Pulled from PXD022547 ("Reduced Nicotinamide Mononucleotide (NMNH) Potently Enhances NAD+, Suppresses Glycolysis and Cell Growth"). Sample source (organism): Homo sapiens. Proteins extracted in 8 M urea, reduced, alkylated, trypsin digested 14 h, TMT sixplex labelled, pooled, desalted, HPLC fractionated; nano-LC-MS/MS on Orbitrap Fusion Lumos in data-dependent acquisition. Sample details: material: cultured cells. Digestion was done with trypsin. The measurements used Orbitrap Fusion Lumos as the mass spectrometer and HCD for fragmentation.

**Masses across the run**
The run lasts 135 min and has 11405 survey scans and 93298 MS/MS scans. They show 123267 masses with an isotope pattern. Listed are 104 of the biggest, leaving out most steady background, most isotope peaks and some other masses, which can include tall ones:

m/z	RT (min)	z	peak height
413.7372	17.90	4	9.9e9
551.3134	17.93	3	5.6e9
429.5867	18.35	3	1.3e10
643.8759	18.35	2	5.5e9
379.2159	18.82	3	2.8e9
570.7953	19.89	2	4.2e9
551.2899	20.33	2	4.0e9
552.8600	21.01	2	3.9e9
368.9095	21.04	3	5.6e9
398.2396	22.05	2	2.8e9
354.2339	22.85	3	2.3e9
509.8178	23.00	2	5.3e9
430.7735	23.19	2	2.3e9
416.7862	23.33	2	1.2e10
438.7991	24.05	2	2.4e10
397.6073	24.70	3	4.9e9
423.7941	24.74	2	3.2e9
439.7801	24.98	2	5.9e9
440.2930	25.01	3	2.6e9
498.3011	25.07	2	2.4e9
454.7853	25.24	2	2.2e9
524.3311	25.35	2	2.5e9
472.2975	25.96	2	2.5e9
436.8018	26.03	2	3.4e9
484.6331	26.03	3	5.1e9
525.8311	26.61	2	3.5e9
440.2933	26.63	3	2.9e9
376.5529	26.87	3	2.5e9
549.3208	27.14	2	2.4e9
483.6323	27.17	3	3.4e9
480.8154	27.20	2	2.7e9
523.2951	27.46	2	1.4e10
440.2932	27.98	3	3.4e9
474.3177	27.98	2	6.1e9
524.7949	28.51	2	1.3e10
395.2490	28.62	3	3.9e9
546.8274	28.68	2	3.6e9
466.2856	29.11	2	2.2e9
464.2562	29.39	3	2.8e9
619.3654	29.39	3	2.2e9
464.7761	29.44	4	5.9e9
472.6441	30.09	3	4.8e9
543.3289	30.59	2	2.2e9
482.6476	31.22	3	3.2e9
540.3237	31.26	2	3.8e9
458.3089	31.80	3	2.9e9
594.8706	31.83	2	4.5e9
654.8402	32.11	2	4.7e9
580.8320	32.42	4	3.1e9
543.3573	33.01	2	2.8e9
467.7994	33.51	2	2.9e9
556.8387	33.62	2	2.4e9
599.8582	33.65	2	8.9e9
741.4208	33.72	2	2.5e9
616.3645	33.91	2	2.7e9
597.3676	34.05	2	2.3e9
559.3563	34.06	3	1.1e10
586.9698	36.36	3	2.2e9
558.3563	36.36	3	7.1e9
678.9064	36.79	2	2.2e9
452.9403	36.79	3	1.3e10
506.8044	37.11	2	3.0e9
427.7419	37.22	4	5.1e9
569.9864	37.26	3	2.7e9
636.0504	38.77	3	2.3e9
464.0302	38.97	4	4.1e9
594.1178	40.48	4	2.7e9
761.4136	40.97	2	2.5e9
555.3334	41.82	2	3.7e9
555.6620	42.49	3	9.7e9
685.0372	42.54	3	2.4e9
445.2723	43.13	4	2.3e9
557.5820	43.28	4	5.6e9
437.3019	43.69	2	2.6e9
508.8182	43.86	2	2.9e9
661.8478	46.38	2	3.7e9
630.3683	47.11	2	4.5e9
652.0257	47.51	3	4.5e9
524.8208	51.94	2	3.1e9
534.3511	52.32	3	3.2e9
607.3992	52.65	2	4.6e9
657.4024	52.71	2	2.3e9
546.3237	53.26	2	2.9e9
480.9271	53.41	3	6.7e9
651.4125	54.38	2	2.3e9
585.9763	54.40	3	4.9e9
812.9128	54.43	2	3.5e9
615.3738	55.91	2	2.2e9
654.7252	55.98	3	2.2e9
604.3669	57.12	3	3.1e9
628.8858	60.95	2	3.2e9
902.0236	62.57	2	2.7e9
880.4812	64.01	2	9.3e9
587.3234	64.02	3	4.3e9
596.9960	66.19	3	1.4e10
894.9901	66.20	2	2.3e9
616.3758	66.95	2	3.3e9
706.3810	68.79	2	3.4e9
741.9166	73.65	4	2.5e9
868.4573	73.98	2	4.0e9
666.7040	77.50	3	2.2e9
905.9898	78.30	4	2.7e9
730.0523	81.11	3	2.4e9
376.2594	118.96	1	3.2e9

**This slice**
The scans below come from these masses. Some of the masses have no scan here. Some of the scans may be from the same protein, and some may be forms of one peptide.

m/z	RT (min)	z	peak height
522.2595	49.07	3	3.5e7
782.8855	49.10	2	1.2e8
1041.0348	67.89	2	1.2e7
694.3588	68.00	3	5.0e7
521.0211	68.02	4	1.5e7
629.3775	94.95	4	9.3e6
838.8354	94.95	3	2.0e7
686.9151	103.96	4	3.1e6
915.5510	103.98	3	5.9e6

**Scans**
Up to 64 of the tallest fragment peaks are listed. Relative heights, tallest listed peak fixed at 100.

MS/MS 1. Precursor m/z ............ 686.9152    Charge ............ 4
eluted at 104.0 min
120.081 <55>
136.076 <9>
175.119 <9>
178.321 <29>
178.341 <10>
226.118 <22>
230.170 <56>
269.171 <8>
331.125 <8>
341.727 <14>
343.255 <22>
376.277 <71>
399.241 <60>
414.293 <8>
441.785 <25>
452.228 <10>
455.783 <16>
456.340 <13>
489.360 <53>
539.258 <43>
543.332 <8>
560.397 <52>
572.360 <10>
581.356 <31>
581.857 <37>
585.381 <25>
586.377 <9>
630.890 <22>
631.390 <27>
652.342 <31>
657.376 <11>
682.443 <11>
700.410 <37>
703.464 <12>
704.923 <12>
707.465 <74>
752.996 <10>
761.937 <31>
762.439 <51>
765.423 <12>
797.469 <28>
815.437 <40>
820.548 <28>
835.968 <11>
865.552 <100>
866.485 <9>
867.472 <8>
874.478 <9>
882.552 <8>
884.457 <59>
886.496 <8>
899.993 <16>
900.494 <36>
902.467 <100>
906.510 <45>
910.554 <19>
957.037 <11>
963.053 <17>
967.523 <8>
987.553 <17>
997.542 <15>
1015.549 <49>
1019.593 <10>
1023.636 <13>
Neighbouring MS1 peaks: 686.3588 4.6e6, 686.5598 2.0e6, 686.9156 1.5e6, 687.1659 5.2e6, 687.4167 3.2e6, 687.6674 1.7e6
Ion assignments:
120.081,imm F
226.118,int. PQ
230.170,cleaved tag
343.255,b1
376.277,y1
456.340,b2
489.360,y2
560.397,y3
572.360,int. VK[+229.1629]D
585.381,b3
586.377,int. K[+229.1629]DI
682.443,int. PQVK[+229.1629]
700.410,b4
703.464,y8^2+
707.465,y4
752.996,y9^2+
797.469,int. PQVK[+229.1629]D
815.437,b5
820.548,y5
865.552,y11^2+
874.478,a6
884.457,b6-H2O
902.467,b6
906.510,b12^2+
910.554,int. PQVK[+229.1629]DI
963.053,b13^2+
987.553,a7
997.542,b7-H2O
1015.549,b7
1019.593,b14^2+
Best candidate: [+229.1629]-ILEDN[+0.9840]SIPQVK[+229.1629]DIIFAIK[+229.1629]
ID confidence: very strong

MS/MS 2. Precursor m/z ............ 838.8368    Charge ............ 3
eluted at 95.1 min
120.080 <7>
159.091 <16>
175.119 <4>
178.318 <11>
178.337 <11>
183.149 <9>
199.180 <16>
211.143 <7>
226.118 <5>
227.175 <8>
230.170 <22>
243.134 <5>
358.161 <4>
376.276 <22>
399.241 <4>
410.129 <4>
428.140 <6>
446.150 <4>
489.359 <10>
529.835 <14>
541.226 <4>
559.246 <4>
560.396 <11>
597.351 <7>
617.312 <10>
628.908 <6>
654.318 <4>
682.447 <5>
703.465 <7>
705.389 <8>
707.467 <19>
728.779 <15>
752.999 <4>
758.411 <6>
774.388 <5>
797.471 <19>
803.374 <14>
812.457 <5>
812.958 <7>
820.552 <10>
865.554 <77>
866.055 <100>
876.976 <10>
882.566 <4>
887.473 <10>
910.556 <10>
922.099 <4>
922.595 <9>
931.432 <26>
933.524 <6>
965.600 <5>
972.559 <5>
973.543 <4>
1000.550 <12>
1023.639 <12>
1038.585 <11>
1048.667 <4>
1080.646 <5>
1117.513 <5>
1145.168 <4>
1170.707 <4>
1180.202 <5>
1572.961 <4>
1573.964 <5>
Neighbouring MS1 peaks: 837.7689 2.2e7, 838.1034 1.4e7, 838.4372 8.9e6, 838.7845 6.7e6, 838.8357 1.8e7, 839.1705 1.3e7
Against scan 1, this peptide measures about 230.14 Da lighter. Recurring here: scan 1's y1, y2, y3, y4, y5, y8^2+, y9^2+ and y11^2+.
Ion assignments:
120.080,imm F
199.180,a2
227.175,b2
230.170,cleaved tag
358.161,int. LED
376.276,y1
446.150,int. EDNS
489.359,y2
560.396,y3
654.318,b6-H2O
682.447,int. PQVK[+229.1629]
703.465,y8^2+
707.467,y4
752.999,y9^2+
797.471,int. PQVK[+229.1629]D
820.552,y5
865.554,y11^2+
866.055,y11^2+ isotope
910.556,int. PQVK[+229.1629]DI
922.099,y12^2+
922.595,y12^2+ isotope
965.600,y13^2+
1048.667,y7
Best candidate: ILEDNSIPQVK[+229.1629]DIIFAIK[+229.1629]
ID confidence: very strong

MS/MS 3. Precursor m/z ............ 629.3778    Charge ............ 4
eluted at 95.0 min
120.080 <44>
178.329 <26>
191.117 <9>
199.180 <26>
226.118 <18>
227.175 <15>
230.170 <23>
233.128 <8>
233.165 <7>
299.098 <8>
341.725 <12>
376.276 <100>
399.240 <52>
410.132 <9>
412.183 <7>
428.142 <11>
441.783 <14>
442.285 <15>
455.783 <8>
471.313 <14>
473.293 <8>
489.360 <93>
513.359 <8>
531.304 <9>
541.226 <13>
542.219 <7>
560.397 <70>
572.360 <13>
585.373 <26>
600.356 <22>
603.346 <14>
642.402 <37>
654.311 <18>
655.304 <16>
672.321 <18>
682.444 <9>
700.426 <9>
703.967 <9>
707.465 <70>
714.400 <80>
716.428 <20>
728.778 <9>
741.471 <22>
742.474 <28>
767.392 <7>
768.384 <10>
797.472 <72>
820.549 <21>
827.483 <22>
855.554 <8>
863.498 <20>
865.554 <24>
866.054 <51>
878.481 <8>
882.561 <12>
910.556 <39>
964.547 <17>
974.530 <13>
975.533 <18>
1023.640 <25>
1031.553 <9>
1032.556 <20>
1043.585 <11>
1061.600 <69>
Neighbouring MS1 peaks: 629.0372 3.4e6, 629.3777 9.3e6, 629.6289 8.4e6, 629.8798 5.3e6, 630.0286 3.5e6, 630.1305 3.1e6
The same neutral mass as scan 2, at another charge and at about the same time. Shared peaks include scan 2's b2, y1, y2, y3, y4, y5 and y11^2+.
Ion assignments:
120.080,imm F
199.180,a2
227.175,b2
230.170,cleaved tag
376.276,y1
489.360,y2
560.397,y3
572.360,int. VK[+229.1629]D
654.311,b6-H2O
672.321,b6
682.444,int. PQVK[+229.1629]
707.465,y4
767.392,b7-H2O
768.384,b7-NH3
797.472,int. PQVK[+229.1629]D
820.549,y5
865.554,y11^2+
910.556,int. PQVK[+229.1629]DI
1061.600,b17-NH3^2+
Best candidate: ILEDNSIPQVK[+229.1629]DIIFAIK[+229.1629]
ID confidence: strong

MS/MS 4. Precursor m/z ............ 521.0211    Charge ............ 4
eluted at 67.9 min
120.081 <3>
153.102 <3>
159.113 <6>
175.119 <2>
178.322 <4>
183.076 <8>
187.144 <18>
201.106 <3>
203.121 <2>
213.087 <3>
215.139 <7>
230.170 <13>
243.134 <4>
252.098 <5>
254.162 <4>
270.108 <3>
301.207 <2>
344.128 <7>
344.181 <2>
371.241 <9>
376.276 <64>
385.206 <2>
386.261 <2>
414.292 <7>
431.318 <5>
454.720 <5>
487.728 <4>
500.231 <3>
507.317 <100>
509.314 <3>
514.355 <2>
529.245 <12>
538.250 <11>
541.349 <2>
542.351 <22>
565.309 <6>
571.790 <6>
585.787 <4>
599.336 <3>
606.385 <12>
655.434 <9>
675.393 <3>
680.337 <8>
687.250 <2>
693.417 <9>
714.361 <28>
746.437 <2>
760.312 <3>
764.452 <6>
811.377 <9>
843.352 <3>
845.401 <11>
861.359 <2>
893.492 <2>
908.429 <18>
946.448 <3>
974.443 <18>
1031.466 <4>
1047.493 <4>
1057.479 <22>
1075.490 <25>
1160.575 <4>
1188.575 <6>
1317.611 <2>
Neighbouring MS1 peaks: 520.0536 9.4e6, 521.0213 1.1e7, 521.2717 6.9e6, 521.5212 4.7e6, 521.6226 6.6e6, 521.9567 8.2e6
Ion assignments:
187.144,a2
215.139,b2
230.170,cleaved tag
243.134,int. IE
254.162,y2^2+
344.128,int. PMD
344.181,int. ETI
371.241,b3
376.276,y1
487.728,b8^2+
500.231,int. RPMD
507.317,y2
529.245,b9-H2O^2+
538.250,b9^2+
585.787,b10-H2O^2+
599.336,b5
606.385,y3
693.417,y4
714.361,b6
746.437,y5-H2O
764.452,y5
845.401,b7
893.492,y6
946.448,a8
974.443,b8
1047.493,a9
1057.479,b9-H2O
1075.490,b9
1160.575,a10
1188.575,b10
1317.611,b11
Best candidate: TIRPMDMETIEASVMK[+229.1629]
ID confidence: very strong

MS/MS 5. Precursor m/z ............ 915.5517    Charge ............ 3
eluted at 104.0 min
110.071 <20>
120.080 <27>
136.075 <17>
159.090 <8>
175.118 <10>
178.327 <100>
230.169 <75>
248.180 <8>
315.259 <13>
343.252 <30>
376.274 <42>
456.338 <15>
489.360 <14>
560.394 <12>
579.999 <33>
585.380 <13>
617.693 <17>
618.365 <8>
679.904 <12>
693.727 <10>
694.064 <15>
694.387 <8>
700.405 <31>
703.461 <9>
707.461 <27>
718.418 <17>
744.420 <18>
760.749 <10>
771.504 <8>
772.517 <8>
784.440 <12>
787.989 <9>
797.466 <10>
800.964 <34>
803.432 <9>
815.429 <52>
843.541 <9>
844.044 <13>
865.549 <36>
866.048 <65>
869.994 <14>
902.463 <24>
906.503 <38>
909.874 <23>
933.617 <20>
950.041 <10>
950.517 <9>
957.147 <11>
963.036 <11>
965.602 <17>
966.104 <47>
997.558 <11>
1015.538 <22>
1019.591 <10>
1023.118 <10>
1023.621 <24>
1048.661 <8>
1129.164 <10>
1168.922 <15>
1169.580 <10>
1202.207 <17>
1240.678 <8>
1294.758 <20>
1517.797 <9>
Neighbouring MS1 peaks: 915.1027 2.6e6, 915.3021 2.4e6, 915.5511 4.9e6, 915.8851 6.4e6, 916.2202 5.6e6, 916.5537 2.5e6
The same neutral mass as scan 1, at another charge and at about the same time. Shared peaks include that scan's b13^2+, b14^2+, y1, y2, y3, y4, y8^2+ and y11^2+.
Ion assignments:
120.080,imm F
230.169,cleaved tag
315.259,a1
343.252,b1
376.274,y1
456.338,b2
489.360,y2
560.394,y3
585.380,b3
700.405,b4
703.461,y8^2+
707.461,y4
797.466,int. PQVK[+229.1629]D
815.429,b5
865.549,y11^2+
866.048,y11^2+ isotope
902.463,b6
906.503,b12^2+
909.874,precursor-NH3^3+
933.617,y6
963.036,b13^2+
965.602,y13^2+
1015.538,b7
1019.591,b14^2+
1023.118,y14^2+
1023.621,y14^2+ isotope
1048.661,y7
Best candidate: [+229.1629]-ILEDN[+0.9840]SIPQVK[+229.1629]DIIFAIK[+229.1629]
ID confidence: very strong

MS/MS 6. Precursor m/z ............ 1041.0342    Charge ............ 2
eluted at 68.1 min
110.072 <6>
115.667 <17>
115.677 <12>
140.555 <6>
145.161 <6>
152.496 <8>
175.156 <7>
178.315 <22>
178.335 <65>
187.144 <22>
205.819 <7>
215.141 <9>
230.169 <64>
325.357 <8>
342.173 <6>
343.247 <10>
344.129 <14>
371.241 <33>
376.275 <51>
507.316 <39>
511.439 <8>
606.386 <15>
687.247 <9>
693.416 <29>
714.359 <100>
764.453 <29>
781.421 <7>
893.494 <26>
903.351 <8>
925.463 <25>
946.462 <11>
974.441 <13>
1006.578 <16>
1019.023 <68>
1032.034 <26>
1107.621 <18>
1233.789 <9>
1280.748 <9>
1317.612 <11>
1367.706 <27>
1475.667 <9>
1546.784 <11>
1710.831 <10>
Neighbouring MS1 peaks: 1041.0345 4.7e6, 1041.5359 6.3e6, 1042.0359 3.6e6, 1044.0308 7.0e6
Same neutral mass as scan 4, at another charge and at about the same time. The peaks in common include scan 4's b8, b11, y1, y2, y3, y4, y5 and y6.
Ion assignments:
187.144,a2
215.141,b2
230.169,cleaved tag
343.247,a3
344.129,int. PMD
371.241,b3
376.275,y1
507.316,y2
606.386,y3
693.416,y4
714.359,b6
764.453,y5
893.494,y6
925.463,y14-NH3^2+
974.441,b8
1006.578,y7
1032.034,precursor-H2O^2+
1107.621,y8
1317.612,b11
1367.706,y10
1710.831,y13
Best candidate: TIRPMDMETIEASVMK[+229.1629]
ID confidence: very strong

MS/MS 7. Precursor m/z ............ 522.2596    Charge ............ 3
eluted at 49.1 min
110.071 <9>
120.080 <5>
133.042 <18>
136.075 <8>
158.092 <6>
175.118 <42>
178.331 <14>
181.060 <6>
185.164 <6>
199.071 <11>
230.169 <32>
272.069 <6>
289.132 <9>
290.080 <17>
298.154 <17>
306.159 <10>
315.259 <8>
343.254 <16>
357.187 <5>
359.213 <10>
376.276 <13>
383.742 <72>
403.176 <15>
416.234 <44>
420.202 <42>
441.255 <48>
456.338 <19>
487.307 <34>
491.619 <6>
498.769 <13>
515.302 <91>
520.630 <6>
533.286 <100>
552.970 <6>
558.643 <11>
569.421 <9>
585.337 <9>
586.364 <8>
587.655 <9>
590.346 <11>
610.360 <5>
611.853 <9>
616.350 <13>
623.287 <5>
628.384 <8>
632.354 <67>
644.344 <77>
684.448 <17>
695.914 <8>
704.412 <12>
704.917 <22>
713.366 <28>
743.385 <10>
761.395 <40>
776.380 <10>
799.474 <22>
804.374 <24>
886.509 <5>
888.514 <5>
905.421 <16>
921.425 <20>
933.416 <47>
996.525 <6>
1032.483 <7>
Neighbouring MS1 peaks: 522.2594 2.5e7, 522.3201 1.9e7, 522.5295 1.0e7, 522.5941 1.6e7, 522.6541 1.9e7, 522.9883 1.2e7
Ion assignments:
133.042,imm C(cam)
158.092,y1-NH3
175.118,y1
230.169,cleaved tag
272.069,int. EC[+57.0215]-H2O
289.132,y2-NH3
290.080,int. EC[+57.0215]
306.159,y2
359.213,b1
403.176,y3-NH3
416.234,b2
420.202,y3
487.307,a3
515.302,b3
533.286,y4
616.350,a4
632.354,y5
644.344,b4
743.385,y6-H2O
761.395,y6
776.380,a5
804.374,b5
905.421,a6
921.425,y7
933.416,b6
1032.483,b7
Best candidate: [+229.1629]-EGVEC[+57.0215]EVINMR
ID confidence: very strong

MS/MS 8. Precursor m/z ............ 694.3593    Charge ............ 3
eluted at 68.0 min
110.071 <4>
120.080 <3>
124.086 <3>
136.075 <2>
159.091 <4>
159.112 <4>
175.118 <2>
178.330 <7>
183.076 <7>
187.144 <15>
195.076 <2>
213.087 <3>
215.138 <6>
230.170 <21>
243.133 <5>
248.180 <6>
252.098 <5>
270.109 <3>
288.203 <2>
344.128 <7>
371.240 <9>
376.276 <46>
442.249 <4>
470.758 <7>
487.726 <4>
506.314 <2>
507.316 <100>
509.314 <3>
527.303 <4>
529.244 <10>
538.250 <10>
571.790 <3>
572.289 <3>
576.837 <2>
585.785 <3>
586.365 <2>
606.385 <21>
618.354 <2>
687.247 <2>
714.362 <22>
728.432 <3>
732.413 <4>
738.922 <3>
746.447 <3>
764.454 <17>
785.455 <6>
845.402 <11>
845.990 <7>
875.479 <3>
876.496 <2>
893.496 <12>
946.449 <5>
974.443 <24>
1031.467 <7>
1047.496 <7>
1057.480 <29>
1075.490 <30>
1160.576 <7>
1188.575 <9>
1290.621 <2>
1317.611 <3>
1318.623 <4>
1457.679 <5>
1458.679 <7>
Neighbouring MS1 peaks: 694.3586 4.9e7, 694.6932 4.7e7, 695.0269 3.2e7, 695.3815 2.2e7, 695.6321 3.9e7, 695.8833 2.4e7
The same neutral mass as scan 4, at another charge and at about the same time. Recurring here: that scan's b9^2+, b10, b11, y1, y2, y3, y5 and y6.
Ion assignments:
187.144,a2
215.138,b2
230.170,cleaved tag
243.133,int. IE
344.128,int. PMD
371.240,b3
376.276,y1
487.726,b8^2+
507.316,y2
529.244,b9-H2O^2+
538.250,b9^2+
585.785,b10-H2O^2+
606.385,y3
714.362,b6
746.447,y5-H2O
764.454,y5
845.402,b7
875.479,y6-H2O
893.496,y6
946.449,a8
974.443,b8
1047.496,a9
1057.480,b9-H2O
1075.490,b9
1160.576,a10
1188.575,b10
1317.611,b11
1318.623,b11 isotope
1457.679,b13-H2O
1458.679,b13-H2O isotope
Best candidate: TIRPMDMETIEASVMK[+229.1629]
ID confidence: very strong

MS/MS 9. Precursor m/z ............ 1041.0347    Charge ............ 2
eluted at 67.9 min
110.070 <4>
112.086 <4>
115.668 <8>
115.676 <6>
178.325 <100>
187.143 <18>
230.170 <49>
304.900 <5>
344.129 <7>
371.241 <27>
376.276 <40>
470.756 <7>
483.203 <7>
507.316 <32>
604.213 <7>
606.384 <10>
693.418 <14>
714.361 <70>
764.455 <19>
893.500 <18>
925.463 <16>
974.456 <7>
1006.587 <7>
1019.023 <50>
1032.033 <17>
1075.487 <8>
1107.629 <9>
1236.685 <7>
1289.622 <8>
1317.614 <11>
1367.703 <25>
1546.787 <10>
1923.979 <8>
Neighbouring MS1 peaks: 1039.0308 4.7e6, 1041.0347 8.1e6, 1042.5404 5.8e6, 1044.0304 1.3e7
The same neutral mass as scan 4, at another charge and at about the same time. Shared peaks include that scan's b9, b11, y1, y2, y3, y4, y5 and y6.
Ion assignments:
112.086,imm R-NH3
187.143,a2
230.170,cleaved tag
344.129,int. PMD
371.241,b3
376.276,y1
507.316,y2
604.213,int. PMDME
606.384,y3
693.418,y4
714.361,b6
764.455,y5
893.500,y6
925.463,y14-NH3^2+
974.456,b8
1006.587,y7
1032.033,precursor-H2O^2+
1075.487,b9
1107.629,y8
1236.685,y9
1289.622,a11
1317.614,b11
1367.703,y10
Best candidate: TIRPMDMETIEASVMK[+229.1629]
ID confidence: very strong

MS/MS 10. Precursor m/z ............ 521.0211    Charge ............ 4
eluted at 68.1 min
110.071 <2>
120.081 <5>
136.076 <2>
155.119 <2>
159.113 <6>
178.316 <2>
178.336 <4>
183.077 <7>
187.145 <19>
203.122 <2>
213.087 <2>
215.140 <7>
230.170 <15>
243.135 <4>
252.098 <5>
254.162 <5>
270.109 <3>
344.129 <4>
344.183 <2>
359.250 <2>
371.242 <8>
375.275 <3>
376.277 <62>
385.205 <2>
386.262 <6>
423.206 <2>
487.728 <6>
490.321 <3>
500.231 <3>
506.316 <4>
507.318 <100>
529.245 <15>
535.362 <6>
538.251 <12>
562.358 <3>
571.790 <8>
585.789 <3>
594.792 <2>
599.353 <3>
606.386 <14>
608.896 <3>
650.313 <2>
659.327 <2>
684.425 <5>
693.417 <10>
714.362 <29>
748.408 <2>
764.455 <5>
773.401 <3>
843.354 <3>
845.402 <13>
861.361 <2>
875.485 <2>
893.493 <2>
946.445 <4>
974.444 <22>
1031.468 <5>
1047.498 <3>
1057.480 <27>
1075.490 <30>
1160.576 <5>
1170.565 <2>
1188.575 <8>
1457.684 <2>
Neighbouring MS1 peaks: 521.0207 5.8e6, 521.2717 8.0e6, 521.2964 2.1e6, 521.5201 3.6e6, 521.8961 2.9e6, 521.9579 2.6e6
The same precursor as scan 4 and at about the same time. Recurring here: scan 4's b10, y1, y2, y2^2+, y3, y4, y5 and y6.
Ion assignments:
187.145,a2
215.140,b2
230.170,cleaved tag
243.135,int. IE
254.162,y2^2+
344.129,int. PMD
344.183,int. ETI
359.250,y1-NH3
371.242,b3
376.277,y1
385.205,int. RPM
423.206,b7^2+
487.728,b8^2+
500.231,int. RPMD
507.318,y2
529.245,b9-H2O^2+
538.251,b9^2+
585.789,b10-H2O^2+
594.792,b10^2+
606.386,y3
650.313,b11-H2O^2+
693.417,y4
714.362,b6
764.455,y5
845.402,b7
875.485,y6-H2O
893.493,y6
946.445,a8
974.444,b8
1047.498,a9
1057.480,b9-H2O
1075.490,b9
1160.576,a10
1170.565,b10-H2O
1188.575,b10
1457.684,b13-H2O
Best candidate: TIRPMDMETIEASVMK[+229.1629]
ID confidence: very strong

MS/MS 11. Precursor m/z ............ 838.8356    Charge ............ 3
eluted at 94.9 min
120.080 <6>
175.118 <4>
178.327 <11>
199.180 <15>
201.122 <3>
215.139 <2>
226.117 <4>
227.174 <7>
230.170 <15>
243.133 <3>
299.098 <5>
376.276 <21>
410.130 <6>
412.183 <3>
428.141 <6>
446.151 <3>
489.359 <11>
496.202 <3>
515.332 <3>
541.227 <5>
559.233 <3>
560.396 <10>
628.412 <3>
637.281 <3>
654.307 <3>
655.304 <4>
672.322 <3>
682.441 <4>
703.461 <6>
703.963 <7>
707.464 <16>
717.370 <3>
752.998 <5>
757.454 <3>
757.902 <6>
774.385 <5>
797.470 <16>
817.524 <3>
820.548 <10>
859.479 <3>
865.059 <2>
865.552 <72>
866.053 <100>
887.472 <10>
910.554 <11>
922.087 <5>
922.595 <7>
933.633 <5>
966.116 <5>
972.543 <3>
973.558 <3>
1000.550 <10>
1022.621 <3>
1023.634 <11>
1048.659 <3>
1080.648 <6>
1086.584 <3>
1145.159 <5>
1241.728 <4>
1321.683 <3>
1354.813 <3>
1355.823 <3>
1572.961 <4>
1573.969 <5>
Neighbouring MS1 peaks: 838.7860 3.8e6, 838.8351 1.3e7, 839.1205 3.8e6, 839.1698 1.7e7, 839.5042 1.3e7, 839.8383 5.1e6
The same neutral mass as scan 3, in a different charge state and at about the same time. Recurring here: scan 3's b2, b6, y1, y2, y3, y4, y5 and y11^2+.
Ion assignments:
120.080,imm F
199.180,a2
227.174,b2
230.170,cleaved tag
376.276,y1
446.151,int. EDNS
489.359,y2
560.396,y3
654.307,b6-H2O
672.322,b6
682.441,int. PQVK[+229.1629]
703.461,y8^2+
703.963,y8^2+ isotope
707.464,y4
752.998,y9^2+
797.470,int. PQVK[+229.1629]D
820.548,y5
865.552,y11^2+
866.053,y11^2+ isotope
910.554,int. PQVK[+229.1629]DI
922.087,y12^2+
922.595,y12^2+ isotope
933.633,y6
1048.659,y7
Best candidate: ILEDNSIPQVK[+229.1629]DIIFAIK[+229.1629]
ID confidence: very strong

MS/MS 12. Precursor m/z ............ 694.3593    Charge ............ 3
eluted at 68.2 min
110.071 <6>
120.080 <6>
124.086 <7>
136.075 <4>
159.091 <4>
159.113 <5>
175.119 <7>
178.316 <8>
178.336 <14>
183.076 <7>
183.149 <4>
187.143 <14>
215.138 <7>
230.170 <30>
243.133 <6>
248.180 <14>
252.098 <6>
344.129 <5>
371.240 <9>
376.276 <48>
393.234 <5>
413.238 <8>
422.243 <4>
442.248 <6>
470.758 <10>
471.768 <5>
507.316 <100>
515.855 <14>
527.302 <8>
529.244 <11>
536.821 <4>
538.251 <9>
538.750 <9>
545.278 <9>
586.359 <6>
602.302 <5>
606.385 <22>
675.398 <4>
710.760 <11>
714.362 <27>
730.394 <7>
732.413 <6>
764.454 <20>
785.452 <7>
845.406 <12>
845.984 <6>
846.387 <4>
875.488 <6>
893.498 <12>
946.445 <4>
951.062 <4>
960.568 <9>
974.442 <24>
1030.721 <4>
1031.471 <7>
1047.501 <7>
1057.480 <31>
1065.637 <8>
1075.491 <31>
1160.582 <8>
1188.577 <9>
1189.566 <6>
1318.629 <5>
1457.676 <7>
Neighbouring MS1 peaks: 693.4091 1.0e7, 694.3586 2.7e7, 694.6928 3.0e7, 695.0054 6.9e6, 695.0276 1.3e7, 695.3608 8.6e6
Same precursor as scan 8 and at about the same time. Shared peaks include that scan's b9, b9^2+, b10, y1, y2, y3, y5 and y6.
Ion assignments:
187.143,a2
215.138,b2
230.170,cleaved tag
243.133,int. IE
344.129,int. PMD
371.240,b3
376.276,y1
507.316,y2
529.244,b9-H2O^2+
538.251,b9^2+
538.750,b9^2+ isotope
606.385,y3
714.362,b6
764.454,y5
845.406,b7
875.488,y6-H2O
893.498,y6
946.445,a8
974.442,b8
1047.501,a9
1057.480,b9-H2O
1075.491,b9
1160.582,a10
1188.577,b10
1457.676,b13-H2O
Best candidate: TIRPMDMETIEASVMK[+229.1629]
ID confidence: very strong

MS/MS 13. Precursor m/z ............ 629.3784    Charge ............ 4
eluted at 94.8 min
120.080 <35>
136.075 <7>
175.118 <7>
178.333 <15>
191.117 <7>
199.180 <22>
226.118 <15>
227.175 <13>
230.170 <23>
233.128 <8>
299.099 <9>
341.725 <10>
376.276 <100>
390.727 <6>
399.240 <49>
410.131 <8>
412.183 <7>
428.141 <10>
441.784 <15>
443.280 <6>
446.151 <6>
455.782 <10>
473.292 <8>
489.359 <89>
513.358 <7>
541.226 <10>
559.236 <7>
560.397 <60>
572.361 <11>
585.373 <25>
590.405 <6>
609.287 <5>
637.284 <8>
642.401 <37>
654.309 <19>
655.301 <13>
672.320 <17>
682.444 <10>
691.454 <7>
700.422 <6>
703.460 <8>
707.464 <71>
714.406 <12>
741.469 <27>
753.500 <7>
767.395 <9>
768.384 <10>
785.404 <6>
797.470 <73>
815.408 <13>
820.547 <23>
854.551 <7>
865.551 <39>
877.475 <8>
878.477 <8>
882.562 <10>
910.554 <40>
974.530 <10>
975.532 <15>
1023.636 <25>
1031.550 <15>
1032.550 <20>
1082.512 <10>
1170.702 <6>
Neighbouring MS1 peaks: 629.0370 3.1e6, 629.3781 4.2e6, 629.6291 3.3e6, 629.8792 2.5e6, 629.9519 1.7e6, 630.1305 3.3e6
The same neutral mass as scan 11, in a different charge state and at about the same time. Shared peaks include scan 11's b6, y1, y2, y3, y4, y5, y8^2+ and y11^2+.
Ion assignments:
120.080,imm F
199.180,a2
226.118,int. PQ
227.175,b2
230.170,cleaved tag
376.276,y1
446.151,int. EDNS
473.292,int. K[+229.1629]D
489.359,y2
560.397,y3
572.361,int. VK[+229.1629]D
654.309,b6-H2O
672.320,b6
682.444,int. PQVK[+229.1629]
700.422,int. QVK[+229.1629]D
703.460,y8^2+
707.464,y4
767.395,b7-H2O
768.384,b7-NH3
785.404,b7
797.470,int. PQVK[+229.1629]D
820.547,y5
865.551,y11^2+
910.554,int. PQVK[+229.1629]DI
Best candidate: ILEDNSIPQVK[+229.1629]DIIFAIK[+229.1629]
ID confidence: very strong

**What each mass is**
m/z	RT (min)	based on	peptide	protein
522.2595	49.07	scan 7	[+229.1629]-EGVEC[+57.0215]EVINMR	PDHB
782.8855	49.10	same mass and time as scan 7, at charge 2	[+229.1629]-EGVEC[+57.0215]EVINMR	PDHB
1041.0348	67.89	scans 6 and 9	TIRPMDMETIEASVMK[+229.1629]	PDHB
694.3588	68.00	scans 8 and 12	TIRPMDMETIEASVMK[+229.1629]	PDHB
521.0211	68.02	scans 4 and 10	TIRPMDMETIEASVMK[+229.1629]	PDHB
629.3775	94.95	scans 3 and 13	ILEDNSIPQVK[+229.1629]DIIFAIK[+229.1629]	PDHB
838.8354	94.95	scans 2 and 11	ILEDNSIPQVK[+229.1629]DIIFAIK[+229.1629]	PDHB
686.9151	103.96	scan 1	[+229.1629]-ILEDN[+0.9840]SIPQVK[+229.1629]DIIFAIK[+229.1629]	PDHB
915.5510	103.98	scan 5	[+229.1629]-ILEDN[+0.9840]SIPQVK[+229.1629]DIIFAIK[+229.1629]	PDHB

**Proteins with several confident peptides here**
- Scans 1, 2, 3, 4, 5, 6, 7, 8, 9, 10, 11, 12 and 13: 3 peptides of Pyruvate dehydrogenase E1 component subunit beta, mitochondrial (PDHB, P11177). These scans cover residues 259-285 and 337-354 of its 359 residues.